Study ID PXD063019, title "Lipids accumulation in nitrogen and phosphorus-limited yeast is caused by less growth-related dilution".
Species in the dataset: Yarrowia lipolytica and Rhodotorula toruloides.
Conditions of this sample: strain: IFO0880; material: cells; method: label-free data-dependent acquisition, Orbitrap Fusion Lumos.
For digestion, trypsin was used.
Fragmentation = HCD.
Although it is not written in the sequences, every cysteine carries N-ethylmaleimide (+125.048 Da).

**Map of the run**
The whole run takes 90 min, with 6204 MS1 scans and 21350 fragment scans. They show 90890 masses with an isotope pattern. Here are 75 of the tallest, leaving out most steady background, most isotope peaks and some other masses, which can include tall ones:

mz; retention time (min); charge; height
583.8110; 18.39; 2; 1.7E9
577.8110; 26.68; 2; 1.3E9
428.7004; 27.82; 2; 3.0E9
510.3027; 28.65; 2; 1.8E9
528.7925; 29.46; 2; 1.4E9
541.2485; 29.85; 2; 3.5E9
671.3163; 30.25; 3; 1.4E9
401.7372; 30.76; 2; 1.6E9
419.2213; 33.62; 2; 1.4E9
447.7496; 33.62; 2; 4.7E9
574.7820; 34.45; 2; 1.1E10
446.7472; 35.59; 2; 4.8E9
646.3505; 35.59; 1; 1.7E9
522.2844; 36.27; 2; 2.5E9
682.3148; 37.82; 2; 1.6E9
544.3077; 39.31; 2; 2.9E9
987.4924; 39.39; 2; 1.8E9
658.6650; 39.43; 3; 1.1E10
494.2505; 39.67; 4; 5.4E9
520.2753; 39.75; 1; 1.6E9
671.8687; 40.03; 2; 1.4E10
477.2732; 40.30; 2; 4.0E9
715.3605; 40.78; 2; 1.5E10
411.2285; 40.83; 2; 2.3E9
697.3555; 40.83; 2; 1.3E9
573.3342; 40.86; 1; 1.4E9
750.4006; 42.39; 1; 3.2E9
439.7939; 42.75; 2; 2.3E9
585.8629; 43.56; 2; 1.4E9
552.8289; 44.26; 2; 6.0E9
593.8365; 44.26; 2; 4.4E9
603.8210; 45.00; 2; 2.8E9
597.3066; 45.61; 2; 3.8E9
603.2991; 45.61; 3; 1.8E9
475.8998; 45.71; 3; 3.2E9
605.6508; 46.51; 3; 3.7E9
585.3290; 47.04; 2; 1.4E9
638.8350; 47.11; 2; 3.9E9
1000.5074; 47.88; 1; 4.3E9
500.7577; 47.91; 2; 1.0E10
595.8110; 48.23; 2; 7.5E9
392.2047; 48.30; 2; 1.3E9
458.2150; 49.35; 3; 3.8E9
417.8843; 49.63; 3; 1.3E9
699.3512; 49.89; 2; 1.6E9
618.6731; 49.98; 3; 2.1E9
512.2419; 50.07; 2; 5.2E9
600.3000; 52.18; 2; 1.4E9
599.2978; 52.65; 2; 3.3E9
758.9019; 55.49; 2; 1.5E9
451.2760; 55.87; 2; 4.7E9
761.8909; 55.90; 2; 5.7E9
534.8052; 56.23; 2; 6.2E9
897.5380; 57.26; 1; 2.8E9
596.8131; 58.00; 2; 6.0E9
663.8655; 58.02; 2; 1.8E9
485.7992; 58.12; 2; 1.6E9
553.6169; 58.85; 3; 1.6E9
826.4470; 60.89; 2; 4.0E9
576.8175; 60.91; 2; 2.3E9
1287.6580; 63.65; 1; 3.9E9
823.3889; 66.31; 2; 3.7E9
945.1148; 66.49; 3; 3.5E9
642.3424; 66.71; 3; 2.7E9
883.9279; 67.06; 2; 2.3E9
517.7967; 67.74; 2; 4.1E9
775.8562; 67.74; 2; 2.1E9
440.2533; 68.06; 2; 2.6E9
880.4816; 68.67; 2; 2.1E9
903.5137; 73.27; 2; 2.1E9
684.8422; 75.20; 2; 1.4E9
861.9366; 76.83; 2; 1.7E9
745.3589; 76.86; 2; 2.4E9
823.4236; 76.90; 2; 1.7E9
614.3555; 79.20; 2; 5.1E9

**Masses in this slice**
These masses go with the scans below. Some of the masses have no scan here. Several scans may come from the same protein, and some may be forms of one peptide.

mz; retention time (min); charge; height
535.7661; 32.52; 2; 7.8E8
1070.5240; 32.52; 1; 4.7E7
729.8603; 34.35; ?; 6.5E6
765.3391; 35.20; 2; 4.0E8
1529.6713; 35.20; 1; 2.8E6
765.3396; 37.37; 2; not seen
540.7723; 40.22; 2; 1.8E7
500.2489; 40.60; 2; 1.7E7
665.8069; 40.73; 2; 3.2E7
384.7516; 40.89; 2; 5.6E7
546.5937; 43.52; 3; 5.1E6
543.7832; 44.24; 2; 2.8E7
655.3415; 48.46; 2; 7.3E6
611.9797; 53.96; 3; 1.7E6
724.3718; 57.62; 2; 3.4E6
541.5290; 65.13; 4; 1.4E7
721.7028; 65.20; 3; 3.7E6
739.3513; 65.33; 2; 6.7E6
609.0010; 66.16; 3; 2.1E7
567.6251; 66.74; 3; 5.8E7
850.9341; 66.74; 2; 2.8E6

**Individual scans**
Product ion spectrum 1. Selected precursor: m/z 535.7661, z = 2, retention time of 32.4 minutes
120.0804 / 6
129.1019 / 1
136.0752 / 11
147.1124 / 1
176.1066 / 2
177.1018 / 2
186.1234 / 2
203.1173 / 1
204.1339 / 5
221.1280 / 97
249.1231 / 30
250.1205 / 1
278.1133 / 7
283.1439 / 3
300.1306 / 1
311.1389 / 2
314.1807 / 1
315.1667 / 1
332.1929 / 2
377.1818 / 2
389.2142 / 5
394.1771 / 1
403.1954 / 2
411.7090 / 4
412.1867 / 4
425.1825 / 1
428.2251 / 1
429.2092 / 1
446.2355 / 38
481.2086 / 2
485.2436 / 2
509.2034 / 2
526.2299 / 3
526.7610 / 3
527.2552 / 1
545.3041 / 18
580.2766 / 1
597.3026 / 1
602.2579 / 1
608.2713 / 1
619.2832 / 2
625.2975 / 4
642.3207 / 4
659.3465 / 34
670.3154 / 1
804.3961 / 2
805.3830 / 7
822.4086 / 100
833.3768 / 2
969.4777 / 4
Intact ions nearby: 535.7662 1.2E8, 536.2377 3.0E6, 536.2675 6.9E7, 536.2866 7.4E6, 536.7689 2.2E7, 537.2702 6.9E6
Proposed peptides:
* TFYNVGGQGK (secure)
From: Cytosol aminopeptidase family, catalytic domain-domain containing protein (AAT19DRAFT_12096, A0A2T0AFA6)
Peak annotations:
y1: 147.1124
y2: 204.1339
y3: 332.1929
y4: 389.2142
y5: 446.2355
y6: 545.3041
y7: 659.3465
y8: 822.4086
y8++: 411.7090
y9: 969.4777
y9++: 485.2436
b2: 249.1231
b3: 412.1867
b4: 526.2299
b5: 625.2975
y1-H2O: 129.1019
y2-H2O: 186.1234
y3-H2O: 314.1807
y3-NH3: 315.1667
y5-NH3: 429.2092
y7-NH3: 642.3207
y8-NH3: 805.3830
y8-NH3++: 403.1954
b3-H2O: 394.1771
b4-NH3: 509.2034
b5-NH3: 608.2713
a2: 221.1280
a5: 597.3026
p-H2O++: 526.7610
p-NH3++: 527.2552
YN-CO internal: 250.1205
YN internal: 278.1133
FY-CO internal: 283.1439
GGQG internal: 300.1306
FY internal: 311.1389
YNV internal: 377.1818
FYN internal: 425.1825
imm(F): 120.0804
imm(Y): 136.0752

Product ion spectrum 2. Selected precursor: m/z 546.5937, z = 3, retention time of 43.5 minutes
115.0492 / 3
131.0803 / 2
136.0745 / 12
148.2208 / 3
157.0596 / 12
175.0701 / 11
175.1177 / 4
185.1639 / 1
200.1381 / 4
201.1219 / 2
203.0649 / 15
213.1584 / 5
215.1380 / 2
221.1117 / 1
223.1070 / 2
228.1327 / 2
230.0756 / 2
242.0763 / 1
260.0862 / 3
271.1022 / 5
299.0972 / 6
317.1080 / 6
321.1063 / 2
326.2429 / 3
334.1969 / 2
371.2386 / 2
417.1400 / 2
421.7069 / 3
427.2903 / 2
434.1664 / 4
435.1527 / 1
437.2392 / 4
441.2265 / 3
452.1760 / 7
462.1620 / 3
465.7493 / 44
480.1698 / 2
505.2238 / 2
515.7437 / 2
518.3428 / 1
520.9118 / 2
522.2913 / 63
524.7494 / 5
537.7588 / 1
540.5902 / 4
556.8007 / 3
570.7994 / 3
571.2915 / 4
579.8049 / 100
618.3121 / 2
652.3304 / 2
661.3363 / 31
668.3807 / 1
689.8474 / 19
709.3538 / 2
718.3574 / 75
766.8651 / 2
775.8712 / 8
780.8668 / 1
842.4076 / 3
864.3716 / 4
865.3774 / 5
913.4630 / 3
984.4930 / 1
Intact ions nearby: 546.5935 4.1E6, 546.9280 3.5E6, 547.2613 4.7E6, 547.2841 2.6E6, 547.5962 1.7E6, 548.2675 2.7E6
Proposed peptides:
* SDGGYN[Deamidated]LGGMTGRPVR (secure)
From: Cytosol aminopeptidase family, catalytic domain-domain containing protein (AAT19DRAFT_12096, A0A2T0AFA6)
Peak annotations:
y1: 175.1177
y3: 371.2386
y8++: 437.2392
y9++: 465.7493
y10++: 522.2913
y11++: 579.8049
y12++: 661.3363
y13++: 689.8474
y14++: 718.3574
y15++: 775.8712
b2: 203.0649
b3: 260.0862
b4: 317.1080
b5: 480.1698
y6-NH3: 668.3807
y9-NH3: 913.4630
y11-H2O++: 570.7994
y11-NH3++: 571.2915
y12-H2O++: 652.3304
y14-H2O++: 709.3538
y15-H2O++: 766.8651
b3-H2O: 242.0763
b4-H2O: 299.0972
b5-H2O: 462.1620
a2: 175.0701
a5: 452.1760
p-H2O+++: 540.5902
GG internal: 115.0492
LGG internal: 228.1327
DGG internal: 230.0756
imm(Y): 136.0745

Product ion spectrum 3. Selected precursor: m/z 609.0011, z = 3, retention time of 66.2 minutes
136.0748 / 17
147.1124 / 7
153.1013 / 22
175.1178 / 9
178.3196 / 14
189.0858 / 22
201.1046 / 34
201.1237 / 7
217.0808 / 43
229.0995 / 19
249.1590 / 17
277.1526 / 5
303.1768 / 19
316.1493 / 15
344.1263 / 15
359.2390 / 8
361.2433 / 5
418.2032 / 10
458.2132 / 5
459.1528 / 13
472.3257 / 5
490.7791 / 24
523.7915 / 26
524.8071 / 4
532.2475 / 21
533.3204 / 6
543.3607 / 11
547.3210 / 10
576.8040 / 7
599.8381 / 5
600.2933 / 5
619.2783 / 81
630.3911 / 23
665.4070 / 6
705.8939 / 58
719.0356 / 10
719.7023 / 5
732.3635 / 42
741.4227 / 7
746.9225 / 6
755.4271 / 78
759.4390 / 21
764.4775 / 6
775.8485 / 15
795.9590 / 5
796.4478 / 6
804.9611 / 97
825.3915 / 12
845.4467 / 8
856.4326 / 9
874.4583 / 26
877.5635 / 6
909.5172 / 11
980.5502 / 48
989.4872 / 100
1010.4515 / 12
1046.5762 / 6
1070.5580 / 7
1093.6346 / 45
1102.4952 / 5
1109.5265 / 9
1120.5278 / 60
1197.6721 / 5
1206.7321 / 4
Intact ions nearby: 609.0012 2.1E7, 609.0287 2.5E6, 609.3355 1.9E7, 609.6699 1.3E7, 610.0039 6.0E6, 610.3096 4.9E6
Proposed peptides:
* SEVVGRPLAALLSNDGAR (secure)
From: Methylenetetrahydrofolate dehydrogenase (FGENESH: predicted gene_2.630, A0A0K3CAM5)
Peak annotations:
y1: 175.1178
y3: 303.1768
y4: 418.2032
y5: 532.2475
y6: 619.2783
y7: 732.3635
y8: 845.4467
y14++: 705.8939
y15++: 755.4271
y16++: 804.9611
b2: 217.0808
b3: 316.1493
b9: 909.5172
b10: 980.5502
b10++: 490.7791
b11: 1093.6346
b11++: 547.3210
y16-H2O++: 795.9590
y16-NH3++: 796.4478
a2: 189.0858
LS internal: 201.1237

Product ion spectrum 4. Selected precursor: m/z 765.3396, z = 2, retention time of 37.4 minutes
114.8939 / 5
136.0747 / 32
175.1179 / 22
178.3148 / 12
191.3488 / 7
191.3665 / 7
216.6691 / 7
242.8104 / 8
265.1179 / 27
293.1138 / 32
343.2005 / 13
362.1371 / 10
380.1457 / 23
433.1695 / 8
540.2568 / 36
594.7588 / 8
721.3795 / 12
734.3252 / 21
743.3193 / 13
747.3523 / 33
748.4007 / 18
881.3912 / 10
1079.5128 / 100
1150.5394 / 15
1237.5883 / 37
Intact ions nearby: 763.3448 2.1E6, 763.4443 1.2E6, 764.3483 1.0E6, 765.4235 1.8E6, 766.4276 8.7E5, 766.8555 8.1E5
Proposed peptides:
* YESAPTFSQEAGDK (probable)
From: Peroxidase (FGENESH: predicted gene_14.50, A0A0K3CLV3)
Peak annotations:
y7: 734.3252
y8: 881.3912
y10: 1079.5128
y10++: 540.2568
y11: 1150.5394
y12: 1237.5883
b2: 293.1138
b3: 380.1457
b3-H2O: 362.1371
b4-H2O: 433.1695
a2: 265.1179
imm(Y): 136.0747

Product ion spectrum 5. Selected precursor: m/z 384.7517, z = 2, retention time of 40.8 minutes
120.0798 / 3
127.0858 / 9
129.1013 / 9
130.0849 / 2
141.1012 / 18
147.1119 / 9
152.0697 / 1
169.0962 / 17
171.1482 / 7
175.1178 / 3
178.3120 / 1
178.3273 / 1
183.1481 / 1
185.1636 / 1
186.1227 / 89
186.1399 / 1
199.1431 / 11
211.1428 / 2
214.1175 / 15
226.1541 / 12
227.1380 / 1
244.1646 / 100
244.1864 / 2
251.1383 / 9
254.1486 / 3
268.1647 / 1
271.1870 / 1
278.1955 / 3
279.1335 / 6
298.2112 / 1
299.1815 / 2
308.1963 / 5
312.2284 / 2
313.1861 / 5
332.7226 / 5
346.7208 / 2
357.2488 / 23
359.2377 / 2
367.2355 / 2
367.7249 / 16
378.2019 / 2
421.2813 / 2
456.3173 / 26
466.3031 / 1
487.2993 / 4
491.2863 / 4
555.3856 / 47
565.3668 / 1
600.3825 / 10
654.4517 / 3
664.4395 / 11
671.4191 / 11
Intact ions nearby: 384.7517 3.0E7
Proposed peptides:
* NVVVLPK (secure)
From: RHTO0S13e05160g1_1 (RHTO0S_13e05160g, A0A061BAT8)
Peak annotations:
y1: 147.1119
y2: 244.1646
y3: 357.2488
y4: 456.3173
y5: 555.3856
y5++: 278.1955
y6: 654.4517
b2: 214.1175
b3: 313.1861
y1-H2O: 129.1013
y1-NH3: 130.0849
y2-H2O: 226.1541
y2-NH3: 227.1380
a2: 186.1227
VV-CO internal: 171.1482
LP-CO internal: 183.1481
VV internal: 199.1431
LP internal: 211.1428
VVV internal: 298.2112
VVL internal: 312.2284

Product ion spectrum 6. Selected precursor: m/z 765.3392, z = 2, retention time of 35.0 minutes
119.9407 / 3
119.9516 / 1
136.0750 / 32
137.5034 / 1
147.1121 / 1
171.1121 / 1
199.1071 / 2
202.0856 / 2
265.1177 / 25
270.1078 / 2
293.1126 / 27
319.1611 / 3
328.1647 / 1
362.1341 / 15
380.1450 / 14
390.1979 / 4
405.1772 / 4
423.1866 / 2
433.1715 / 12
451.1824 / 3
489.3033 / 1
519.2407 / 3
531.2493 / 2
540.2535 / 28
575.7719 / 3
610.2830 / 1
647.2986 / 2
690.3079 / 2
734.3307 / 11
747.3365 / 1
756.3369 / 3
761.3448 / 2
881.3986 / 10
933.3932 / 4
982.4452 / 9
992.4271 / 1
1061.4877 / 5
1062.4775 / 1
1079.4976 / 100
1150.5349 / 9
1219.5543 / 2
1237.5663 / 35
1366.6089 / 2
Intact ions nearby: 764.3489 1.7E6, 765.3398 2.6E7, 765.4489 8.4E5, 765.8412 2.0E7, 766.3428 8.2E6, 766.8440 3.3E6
The same precursor as scan 4, but 2 min earlier. Recurring here: scan 4's b2, b3, y7, y8, y10, y10++, y11 and y12.
Proposed peptides:
* YESAPTFSQEAGDK (secure)
From: Peroxidase (FGENESH: predicted gene_14.50, A0A0K3CLV3)
Peak annotations:
y1: 147.1121
y3: 319.1611
y4: 390.1979
y5: 519.2407
y6: 647.2986
y7: 734.3307
y8: 881.3986
y9: 982.4452
y10: 1079.4976
y10++: 540.2535
y11: 1150.5349
y11++: 575.7719
y12: 1237.5663
y13: 1366.6089
b2: 293.1126
b3: 380.1450
b4: 451.1824
y10-H2O: 1061.4877
y10-NH3: 1062.4775
y10-H2O++: 531.2493
y12-H2O: 1219.5543
y12-H2O++: 610.2830
b3-H2O: 362.1341
b4-H2O: 433.1715
a2: 265.1177
a4: 423.1866
p-H2O++: 756.3369
PT-CO internal: 171.1121
PT internal: 199.1071
PTFSQE internal: 690.3079
imm(Y): 136.0750

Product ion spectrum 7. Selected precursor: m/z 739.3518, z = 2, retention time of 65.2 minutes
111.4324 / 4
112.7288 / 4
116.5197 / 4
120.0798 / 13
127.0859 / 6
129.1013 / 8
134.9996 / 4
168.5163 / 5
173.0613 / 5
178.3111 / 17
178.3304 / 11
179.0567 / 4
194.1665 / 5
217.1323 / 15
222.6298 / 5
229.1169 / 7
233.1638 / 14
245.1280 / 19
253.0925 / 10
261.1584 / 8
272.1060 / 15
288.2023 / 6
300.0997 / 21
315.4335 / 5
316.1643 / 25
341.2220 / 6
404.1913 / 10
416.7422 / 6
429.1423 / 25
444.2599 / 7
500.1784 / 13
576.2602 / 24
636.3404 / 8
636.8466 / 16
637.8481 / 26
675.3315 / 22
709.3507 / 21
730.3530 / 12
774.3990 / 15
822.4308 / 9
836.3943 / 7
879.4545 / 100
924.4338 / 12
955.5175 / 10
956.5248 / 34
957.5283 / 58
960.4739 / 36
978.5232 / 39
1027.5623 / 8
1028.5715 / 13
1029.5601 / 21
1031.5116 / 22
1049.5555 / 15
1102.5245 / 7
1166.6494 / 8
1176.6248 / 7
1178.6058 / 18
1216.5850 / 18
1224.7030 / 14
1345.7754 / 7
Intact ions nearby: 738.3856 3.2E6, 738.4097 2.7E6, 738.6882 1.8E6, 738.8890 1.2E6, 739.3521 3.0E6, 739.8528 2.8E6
Proposed peptides:
* ACEAVGIEYELR (secure)
From: Methylenetetrahydrofolate dehydrogenase (FGENESH: predicted gene_2.630, A0A0K3CAM5)
Peak annotations:
y2: 288.2023
y5: 709.3507
y6: 822.4308
y7: 879.4545
y8: 978.5232
y9: 1049.5555
y10: 1178.6058
b2: 300.0997
b3: 429.1423
b4: 500.1784
a2: 272.1060
p-H2O++: 730.3530
Probable second peptide in the scan: IFNAAWVVDGQEK/2 at m/z 738.88, with b2 261.1584, y5 576.2602, y6 675.3315, y7 774.3990, y8 960.4739, y9 1031.5116, y11 1216.5850

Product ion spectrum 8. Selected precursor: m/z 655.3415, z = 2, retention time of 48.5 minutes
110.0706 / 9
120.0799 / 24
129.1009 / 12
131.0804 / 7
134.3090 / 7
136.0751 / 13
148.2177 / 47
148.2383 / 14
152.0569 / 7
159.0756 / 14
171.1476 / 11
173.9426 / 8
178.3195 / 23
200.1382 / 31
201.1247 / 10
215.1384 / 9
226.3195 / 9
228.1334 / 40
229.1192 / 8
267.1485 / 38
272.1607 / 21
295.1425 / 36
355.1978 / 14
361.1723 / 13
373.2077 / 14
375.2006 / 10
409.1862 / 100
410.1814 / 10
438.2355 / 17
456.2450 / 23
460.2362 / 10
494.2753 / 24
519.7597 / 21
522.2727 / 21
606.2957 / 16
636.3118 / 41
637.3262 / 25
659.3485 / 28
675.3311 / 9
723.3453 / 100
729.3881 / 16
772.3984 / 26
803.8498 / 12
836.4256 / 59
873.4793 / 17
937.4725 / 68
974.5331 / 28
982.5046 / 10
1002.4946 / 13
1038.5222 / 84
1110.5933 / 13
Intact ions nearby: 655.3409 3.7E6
Proposed peptides:
* SAITTLSGM[Oxidation]SLGR (secure)
From: FGENESH: predicted gene_14.8 protein (FGENESH: predicted gene_14.8, A0A0K3CPG8)
Peak annotations:
y6: 636.3118
y7: 723.3453
y8: 836.4256
y9: 937.4725
y10: 1038.5222
y10++: 519.7597
b2: 159.0756
b3: 272.1607
b4: 373.2077
y7-CH4SO: 659.3485
y9-CH4SO: 873.4793
y9-H2O++: 460.2362
b4-H2O: 355.1978
b5-H2O: 456.2450
a2: 131.0804

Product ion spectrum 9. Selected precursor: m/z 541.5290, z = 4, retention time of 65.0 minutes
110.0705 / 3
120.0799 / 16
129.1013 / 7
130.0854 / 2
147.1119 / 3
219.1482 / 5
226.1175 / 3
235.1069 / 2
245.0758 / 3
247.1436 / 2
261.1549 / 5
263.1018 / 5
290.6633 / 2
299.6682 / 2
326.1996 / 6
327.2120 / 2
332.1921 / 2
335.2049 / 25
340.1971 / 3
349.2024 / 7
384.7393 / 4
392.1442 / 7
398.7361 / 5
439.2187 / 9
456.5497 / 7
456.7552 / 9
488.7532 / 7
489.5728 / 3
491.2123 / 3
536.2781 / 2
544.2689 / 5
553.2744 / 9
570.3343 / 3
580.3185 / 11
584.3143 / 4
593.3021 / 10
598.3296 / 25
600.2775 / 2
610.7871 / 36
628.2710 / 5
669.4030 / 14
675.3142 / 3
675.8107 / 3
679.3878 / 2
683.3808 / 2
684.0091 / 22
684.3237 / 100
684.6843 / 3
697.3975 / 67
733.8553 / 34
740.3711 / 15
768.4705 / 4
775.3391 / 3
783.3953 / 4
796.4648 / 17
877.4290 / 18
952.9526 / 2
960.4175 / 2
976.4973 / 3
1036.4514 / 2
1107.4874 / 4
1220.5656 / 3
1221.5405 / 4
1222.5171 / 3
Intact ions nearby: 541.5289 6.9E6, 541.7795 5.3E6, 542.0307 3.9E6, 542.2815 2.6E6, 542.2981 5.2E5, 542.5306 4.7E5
Proposed peptides:
* IGRPSSVVFDEVHFGGFANK (secure)
From: a variant or close relative of dolichyl-phosphate-mannose--protein mannosyltransferase (FGENESH: predicted gene_1.351, A0A0K3C7N4)
Peak annotations:
y1: 147.1119
y2: 261.1549
y3: 332.1921
y5: 536.2781
y6: 593.3021
y7: 740.3711
y8: 877.4290
y8++: 439.2187
y9: 976.4973
y9++: 488.7532
y10++: 553.2744
y11: 1220.5656
y11++: 610.7871
y12++: 684.3237
y12+++: 456.5497
y13++: 733.8553
y13+++: 489.5728
y14++: 783.3953
y19+++: 684.0091
b3: 327.2120
b6: 598.3296
b6++: 299.6682
b7: 697.3975
b7++: 349.2024
b8: 796.4648
b8++: 398.7361
y1-H2O: 129.1013
y1-NH3: 130.0854
y10-H2O++: 544.2689
y12-H2O++: 675.3142
y12-NH3++: 675.8107
b6-H2O: 580.3185
b6-H2O++: 290.6633
b7-H2O: 679.3878
b7-H2O++: 340.1971
a6: 570.3343
a7: 669.4030
a8: 768.4705
VF-CO internal: 219.1482
FD-CO internal: 235.1069
DE internal: 245.0758
VF internal: 247.1436
FD internal: 263.1018
FDE internal: 392.1442
VFDE internal: 491.2123
imm(H): 110.0705
imm(F): 120.0799

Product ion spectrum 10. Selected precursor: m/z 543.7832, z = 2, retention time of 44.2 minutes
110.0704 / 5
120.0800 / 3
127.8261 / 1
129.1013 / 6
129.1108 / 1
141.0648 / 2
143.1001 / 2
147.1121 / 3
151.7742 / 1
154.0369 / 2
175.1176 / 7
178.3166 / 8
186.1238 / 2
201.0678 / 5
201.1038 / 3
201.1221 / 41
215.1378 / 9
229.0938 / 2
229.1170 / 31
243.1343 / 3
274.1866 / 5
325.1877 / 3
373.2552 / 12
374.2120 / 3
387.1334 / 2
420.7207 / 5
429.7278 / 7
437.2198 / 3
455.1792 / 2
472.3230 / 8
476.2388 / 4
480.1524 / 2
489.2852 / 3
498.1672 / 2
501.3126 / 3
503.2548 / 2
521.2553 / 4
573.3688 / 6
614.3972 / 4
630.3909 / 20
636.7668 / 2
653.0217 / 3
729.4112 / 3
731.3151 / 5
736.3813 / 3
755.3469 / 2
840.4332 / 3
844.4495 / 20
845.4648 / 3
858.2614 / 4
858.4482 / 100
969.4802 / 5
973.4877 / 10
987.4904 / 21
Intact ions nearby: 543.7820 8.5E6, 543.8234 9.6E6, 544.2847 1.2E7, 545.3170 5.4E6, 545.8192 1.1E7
Proposed peptides:
* VECGTVVVR (secure)
From: Small nuclear ribonucleoprotein G (Rt10032_c01g0213, A0A511K889)
Peak annotations:
y1: 175.1176
y2: 274.1866
y3: 373.2552
y4: 472.3230
y5: 573.3688
y6: 630.3909
y7: 858.4482
y7++: 429.7278
y8: 987.4904
b2: 229.1170
y7-H2O: 840.4332
y7-H2O++: 420.7207
y8-H2O: 969.4802
a2: 201.1221
CGT internal: 387.1334

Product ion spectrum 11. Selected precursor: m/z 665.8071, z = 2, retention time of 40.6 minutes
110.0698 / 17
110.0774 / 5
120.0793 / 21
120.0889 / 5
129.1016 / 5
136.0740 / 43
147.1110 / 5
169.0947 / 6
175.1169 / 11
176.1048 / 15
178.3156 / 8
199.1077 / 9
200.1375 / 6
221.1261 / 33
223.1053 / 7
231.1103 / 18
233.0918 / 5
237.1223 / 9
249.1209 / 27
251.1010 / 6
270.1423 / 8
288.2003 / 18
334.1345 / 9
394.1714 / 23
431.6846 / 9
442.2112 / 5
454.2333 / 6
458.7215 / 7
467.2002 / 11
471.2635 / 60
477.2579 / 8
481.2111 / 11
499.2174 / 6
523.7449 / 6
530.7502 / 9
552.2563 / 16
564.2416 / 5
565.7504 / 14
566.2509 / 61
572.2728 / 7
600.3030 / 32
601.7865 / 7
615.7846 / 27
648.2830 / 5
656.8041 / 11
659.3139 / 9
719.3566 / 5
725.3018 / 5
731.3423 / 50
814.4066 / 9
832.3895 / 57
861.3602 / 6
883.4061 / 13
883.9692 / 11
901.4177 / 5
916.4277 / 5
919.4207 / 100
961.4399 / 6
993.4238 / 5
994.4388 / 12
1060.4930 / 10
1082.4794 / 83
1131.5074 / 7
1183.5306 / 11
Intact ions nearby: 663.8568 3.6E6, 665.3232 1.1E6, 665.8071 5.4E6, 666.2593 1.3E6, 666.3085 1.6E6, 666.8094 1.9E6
Proposed peptides:
* FTYSTMEPQAR (secure)
From: GmrSD restriction endonucleases N-terminal domain-containing protein (AAT19DRAFT_10111, A0A2S9ZZV0)
Peak annotations:
y1: 175.1169
y4: 471.2635
y5: 600.3030
y6: 731.3423
y7: 832.3895
y8: 919.4207
y9: 1082.4794
y10: 1183.5306
b2: 249.1209
b4: 499.2174
y4-NH3: 454.2333
y8-H2O: 901.4177
b2-H2O: 231.1103
b3-H2O: 394.1714
a2: 221.1261
YS-CO internal: 223.1053
TM internal: 233.0918
YS internal: 251.1010
imm(F): 120.0793
imm(Y): 136.0740

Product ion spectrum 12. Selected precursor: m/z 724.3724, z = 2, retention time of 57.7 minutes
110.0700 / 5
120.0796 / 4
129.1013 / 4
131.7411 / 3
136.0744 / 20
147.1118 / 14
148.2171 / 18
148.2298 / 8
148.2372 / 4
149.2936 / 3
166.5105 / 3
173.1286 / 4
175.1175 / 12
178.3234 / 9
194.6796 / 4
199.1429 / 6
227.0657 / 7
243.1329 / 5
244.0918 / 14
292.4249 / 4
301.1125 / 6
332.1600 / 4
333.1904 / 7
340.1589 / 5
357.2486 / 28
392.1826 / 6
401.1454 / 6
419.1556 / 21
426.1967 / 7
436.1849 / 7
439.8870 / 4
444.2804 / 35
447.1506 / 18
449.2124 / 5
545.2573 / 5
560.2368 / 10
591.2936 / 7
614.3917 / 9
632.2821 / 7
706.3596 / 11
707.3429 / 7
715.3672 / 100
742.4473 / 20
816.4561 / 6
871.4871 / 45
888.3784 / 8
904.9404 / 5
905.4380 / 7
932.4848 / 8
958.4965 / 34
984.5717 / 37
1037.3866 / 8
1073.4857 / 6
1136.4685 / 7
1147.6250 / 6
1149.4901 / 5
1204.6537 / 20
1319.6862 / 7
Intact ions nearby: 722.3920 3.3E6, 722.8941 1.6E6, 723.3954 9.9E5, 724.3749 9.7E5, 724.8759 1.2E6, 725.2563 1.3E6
Proposed peptides:
* QDGYLQ[Deamidated]QAVSPLK (secure)
From: Methylenetetrahydrofolate dehydrogenase (FGENESH: predicted gene_2.630, A0A0K3CAM5)
Peak annotations:
y1: 147.1118
y3: 357.2486
y4: 444.2804
y6: 614.3917
y7: 742.4473
y8: 871.4871
y9: 984.5717
y10: 1147.6250
y11: 1204.6537
y12: 1319.6862
b2: 244.0918
b3: 301.1125
y1-H2O: 129.1013
b2-NH3: 227.0657
b4-NH3: 447.1506
b5-NH3: 560.2368
b8-NH3: 888.3784
b10-H2O: 1073.4857
p-H2O++: 715.3672
LQ[Deamidated] internal: 243.1329
imm(Y): 136.0744

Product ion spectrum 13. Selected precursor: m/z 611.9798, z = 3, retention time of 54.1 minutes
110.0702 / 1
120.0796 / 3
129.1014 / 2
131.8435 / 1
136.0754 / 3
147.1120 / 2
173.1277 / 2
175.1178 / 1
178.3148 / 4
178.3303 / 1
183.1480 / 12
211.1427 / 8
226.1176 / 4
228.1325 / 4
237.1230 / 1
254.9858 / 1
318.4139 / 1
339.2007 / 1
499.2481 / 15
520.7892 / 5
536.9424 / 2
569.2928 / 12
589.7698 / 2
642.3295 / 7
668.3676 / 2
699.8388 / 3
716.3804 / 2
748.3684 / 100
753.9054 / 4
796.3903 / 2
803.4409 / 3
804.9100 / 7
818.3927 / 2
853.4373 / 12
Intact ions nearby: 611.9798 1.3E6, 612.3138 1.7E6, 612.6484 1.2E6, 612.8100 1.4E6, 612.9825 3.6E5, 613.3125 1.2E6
Proposed peptides:
* GAPLPDQDALRPPAMER (probable)
From: GmrSD restriction endonucleases N-terminal domain-containing protein (AAT19DRAFT_10111, A0A2S9ZZV0)
Peak annotations:
y1: 175.1178
y9++: 520.7892
y11++: 642.3295
y12++: 699.8388
y13++: 748.3684
y14++: 804.9100
y14+++: 536.9424
y15++: 853.4373
b3: 226.1176
b4: 339.2007
y10-H2O++: 569.2928
y14-NH3++: 796.3903
PL-CO internal: 183.1480
PL internal: 211.1427

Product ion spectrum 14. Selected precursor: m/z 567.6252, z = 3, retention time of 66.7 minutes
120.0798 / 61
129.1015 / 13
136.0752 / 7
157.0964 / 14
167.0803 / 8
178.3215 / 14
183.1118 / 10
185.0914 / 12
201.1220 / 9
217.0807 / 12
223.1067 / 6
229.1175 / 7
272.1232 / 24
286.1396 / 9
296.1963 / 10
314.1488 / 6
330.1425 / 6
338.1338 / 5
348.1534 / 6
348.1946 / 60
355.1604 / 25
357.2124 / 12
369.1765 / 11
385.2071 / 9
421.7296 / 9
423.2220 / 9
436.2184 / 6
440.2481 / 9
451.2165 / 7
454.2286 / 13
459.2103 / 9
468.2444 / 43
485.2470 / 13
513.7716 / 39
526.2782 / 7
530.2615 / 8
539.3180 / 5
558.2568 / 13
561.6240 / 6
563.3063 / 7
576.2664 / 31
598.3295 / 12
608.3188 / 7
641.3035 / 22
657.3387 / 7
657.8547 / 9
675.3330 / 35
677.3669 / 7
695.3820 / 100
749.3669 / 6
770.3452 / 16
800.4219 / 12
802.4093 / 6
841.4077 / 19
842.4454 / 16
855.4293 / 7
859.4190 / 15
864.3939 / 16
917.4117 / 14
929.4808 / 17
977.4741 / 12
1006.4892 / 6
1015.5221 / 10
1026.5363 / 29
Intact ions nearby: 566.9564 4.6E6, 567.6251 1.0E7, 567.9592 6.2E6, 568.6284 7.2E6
Proposed peptides:
* PSYIDVPSFPLSHGGK (secure)
From: RHTO0S13e05160g1_1 (RHTO0S_13e05160g, A0A061BAT8)
Peak annotations:
y5: 485.2470
y6: 598.3295
y7: 695.3820
y7++: 348.1946
y8: 842.4454
y8++: 421.7296
y9: 929.4808
y10: 1026.5363
y10++: 513.7716
y11++: 563.3063
y13++: 677.3669
y15++: 802.4093
b2: 185.0914
b3: 348.1534
b5: 576.2664
b6: 675.3330
b8: 859.4190
b9: 1006.4892
b14++: 749.3669
y1-H2O: 129.1015
b2-H2O: 167.0803
b3-H2O: 330.1425
b5-H2O: 558.2568
b8-H2O: 841.4077
a2: 157.0964
p-H2O+++: 561.6240
LS-H2O internal: 183.1118
LS internal: 201.1220
ID internal: 229.1175
imm(F): 120.0798
imm(Y): 136.0752

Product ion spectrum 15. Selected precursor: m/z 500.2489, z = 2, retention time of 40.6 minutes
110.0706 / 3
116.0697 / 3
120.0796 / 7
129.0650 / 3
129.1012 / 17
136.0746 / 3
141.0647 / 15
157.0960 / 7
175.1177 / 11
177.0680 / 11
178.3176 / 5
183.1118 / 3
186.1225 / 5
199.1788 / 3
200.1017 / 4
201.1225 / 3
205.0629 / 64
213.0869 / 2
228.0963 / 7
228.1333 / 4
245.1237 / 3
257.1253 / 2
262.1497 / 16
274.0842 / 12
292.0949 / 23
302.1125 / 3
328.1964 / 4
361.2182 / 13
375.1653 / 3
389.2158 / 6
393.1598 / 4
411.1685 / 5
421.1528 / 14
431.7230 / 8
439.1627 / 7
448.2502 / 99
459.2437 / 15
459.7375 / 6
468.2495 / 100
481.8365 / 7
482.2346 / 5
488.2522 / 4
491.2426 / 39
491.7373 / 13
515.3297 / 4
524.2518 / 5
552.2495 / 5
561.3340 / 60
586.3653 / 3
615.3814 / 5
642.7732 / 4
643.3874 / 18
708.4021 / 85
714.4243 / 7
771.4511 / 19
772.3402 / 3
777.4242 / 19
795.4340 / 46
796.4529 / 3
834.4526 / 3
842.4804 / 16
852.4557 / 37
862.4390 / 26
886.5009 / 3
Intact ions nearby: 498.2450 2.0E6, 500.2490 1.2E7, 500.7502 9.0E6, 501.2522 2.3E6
Proposed peptides:
* M[Oxidation]GSFISVSR (secure)
From: Cytosol aminopeptidase family, catalytic domain-domain containing protein (AAT19DRAFT_12096, A0A2T0AFA6)
Peak annotations:
y1: 175.1177
y2: 262.1497
y3: 361.2182
y4: 448.2502
y5: 561.3340
y6: 708.4021
y7: 795.4340
y8: 852.4557
b2: 205.0629
b3: 292.0949
b4: 439.1627
b5: 552.2495
y2-NH3: 245.1237
y7-H2O: 777.4242
y7-H2O++: 389.2158
b2-CH4SO: 141.0647
b3-CH4SO: 228.0963
b3-H2O: 274.0842
b4-CH4SO: 375.1653
b4-H2O: 421.1528
b5-CH4SO: 488.2522
a2: 177.0680
a4: 411.1685
a5: 524.2518
p-CH4SO++: 468.2495
p-H2O++: 491.2426
p-NH3++: 491.7373
IS-H2O internal: 183.1118
IS internal: 201.1225
imm(F): 120.0796

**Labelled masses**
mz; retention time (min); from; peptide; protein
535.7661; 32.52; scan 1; TFYNVGGQGK; Cytosol aminopeptidase family, catalytic domain-domain containing protein (A0A2T0AFA6)
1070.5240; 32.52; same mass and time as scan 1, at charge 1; TFYNVGGQGK; Cytosol aminopeptidase family, catalytic domain-domain containing protein (A0A2T0AFA6)
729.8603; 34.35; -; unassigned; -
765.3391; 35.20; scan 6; YESAPTFSQEAGDK; Peroxidase (A0A0K3CLV3)
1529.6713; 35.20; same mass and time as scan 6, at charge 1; YESAPTFSQEAGDK; Peroxidase (A0A0K3CLV3)
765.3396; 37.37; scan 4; YESAPTFSQEAGDK; Peroxidase (A0A0K3CLV3)
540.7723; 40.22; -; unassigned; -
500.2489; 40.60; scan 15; M[Oxidation]GSFISVSR; Cytosol aminopeptidase family, catalytic domain-domain containing protein (A0A2T0AFA6)
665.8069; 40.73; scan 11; FTYSTMEPQAR; GmrSD restriction endonucleases N-terminal domain-containing protein (A0A2S9ZZV0)
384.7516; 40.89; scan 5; NVVVLPK; RHTO0S13e05160g1_1 (A0A061BAT8)
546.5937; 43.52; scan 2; SDGGYN[Deamidated]LGGMTGRPVR; Cytosol aminopeptidase family, catalytic domain-domain containing protein (A0A2T0AFA6)
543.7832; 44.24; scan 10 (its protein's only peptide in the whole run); VECGTVVVR; Small nuclear ribonucleoprotein G (A0A511K889) (rests on one peptide)
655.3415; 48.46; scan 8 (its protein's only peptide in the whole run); SAITTLSGM[Oxidation]SLGR; FGENESH: predicted gene_14.8 protein (A0A0K3CPG8) (rests on one peptide)
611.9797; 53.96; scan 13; GAPLPDQDALRPPAMER; GmrSD restriction endonucleases N-terminal domain-containing protein (A0A2S9ZZV0)
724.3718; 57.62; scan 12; QDGYLQ[Deamidated]QAVSPLK; Methylenetetrahydrofolate dehydrogenase (A0A0K3CAM5)
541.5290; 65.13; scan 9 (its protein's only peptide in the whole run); IGRPSSVVFDEVHFGGFANK; a variant or close relative of dolichyl-phosphate-mannose--protein mannosyltransferase (A0A0K3C7N4) (rests on one peptide)
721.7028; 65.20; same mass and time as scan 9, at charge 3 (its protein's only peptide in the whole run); IGRPSSVVFDEVHFGGFANK; a variant or close relative of dolichyl-phosphate-mannose--protein mannosyltransferase (A0A0K3C7N4) (rests on one peptide)
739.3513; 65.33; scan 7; ACEAVGIEYELR; Methylenetetrahydrofolate dehydrogenase (A0A0K3CAM5)
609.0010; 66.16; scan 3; SEVVGRPLAALLSNDGAR; Methylenetetrahydrofolate dehydrogenase (A0A0K3CAM5)
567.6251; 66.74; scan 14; PSYIDVPSFPLSHGGK; RHTO0S13e05160g1_1 (A0A061BAT8)
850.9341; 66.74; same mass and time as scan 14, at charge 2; PSYIDVPSFPLSHGGK; RHTO0S13e05160g1_1 (A0A061BAT8)

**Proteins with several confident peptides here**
- Scans 1, 2 and 15: 3 peptides of Cytosol aminopeptidase family, catalytic domain-domain containing protein (AAT19DRAFT_12096, A0A2T0AFA6). These scans cover residues 63-72, 240-248 and 499-514 of its 526 residues.
- Scans 3, 7 and 12: 3 peptides of Methylenetetrahydrofolate dehydrogenase (FGENESH: predicted gene_2.630, A0A0K3CAM5). These scans cover residues 67-78, 124-136 and 242-259 of its 387 residues.
- Scans 5 and 14: 2 peptides of RHTO0S13e05160g1_1 (RHTO0S_13e05160g, A0A061BAT8). These scans cover residues 2-17 and 250-256 of its 305 residues.
- Scans 11 and 13: 2 peptides of GmrSD restriction endonucleases N-terminal domain-containing protein (AAT19DRAFT_10111, A0A2S9ZZV0). These scans cover residues 277-287 and 1132-1148 of its 1155 residues.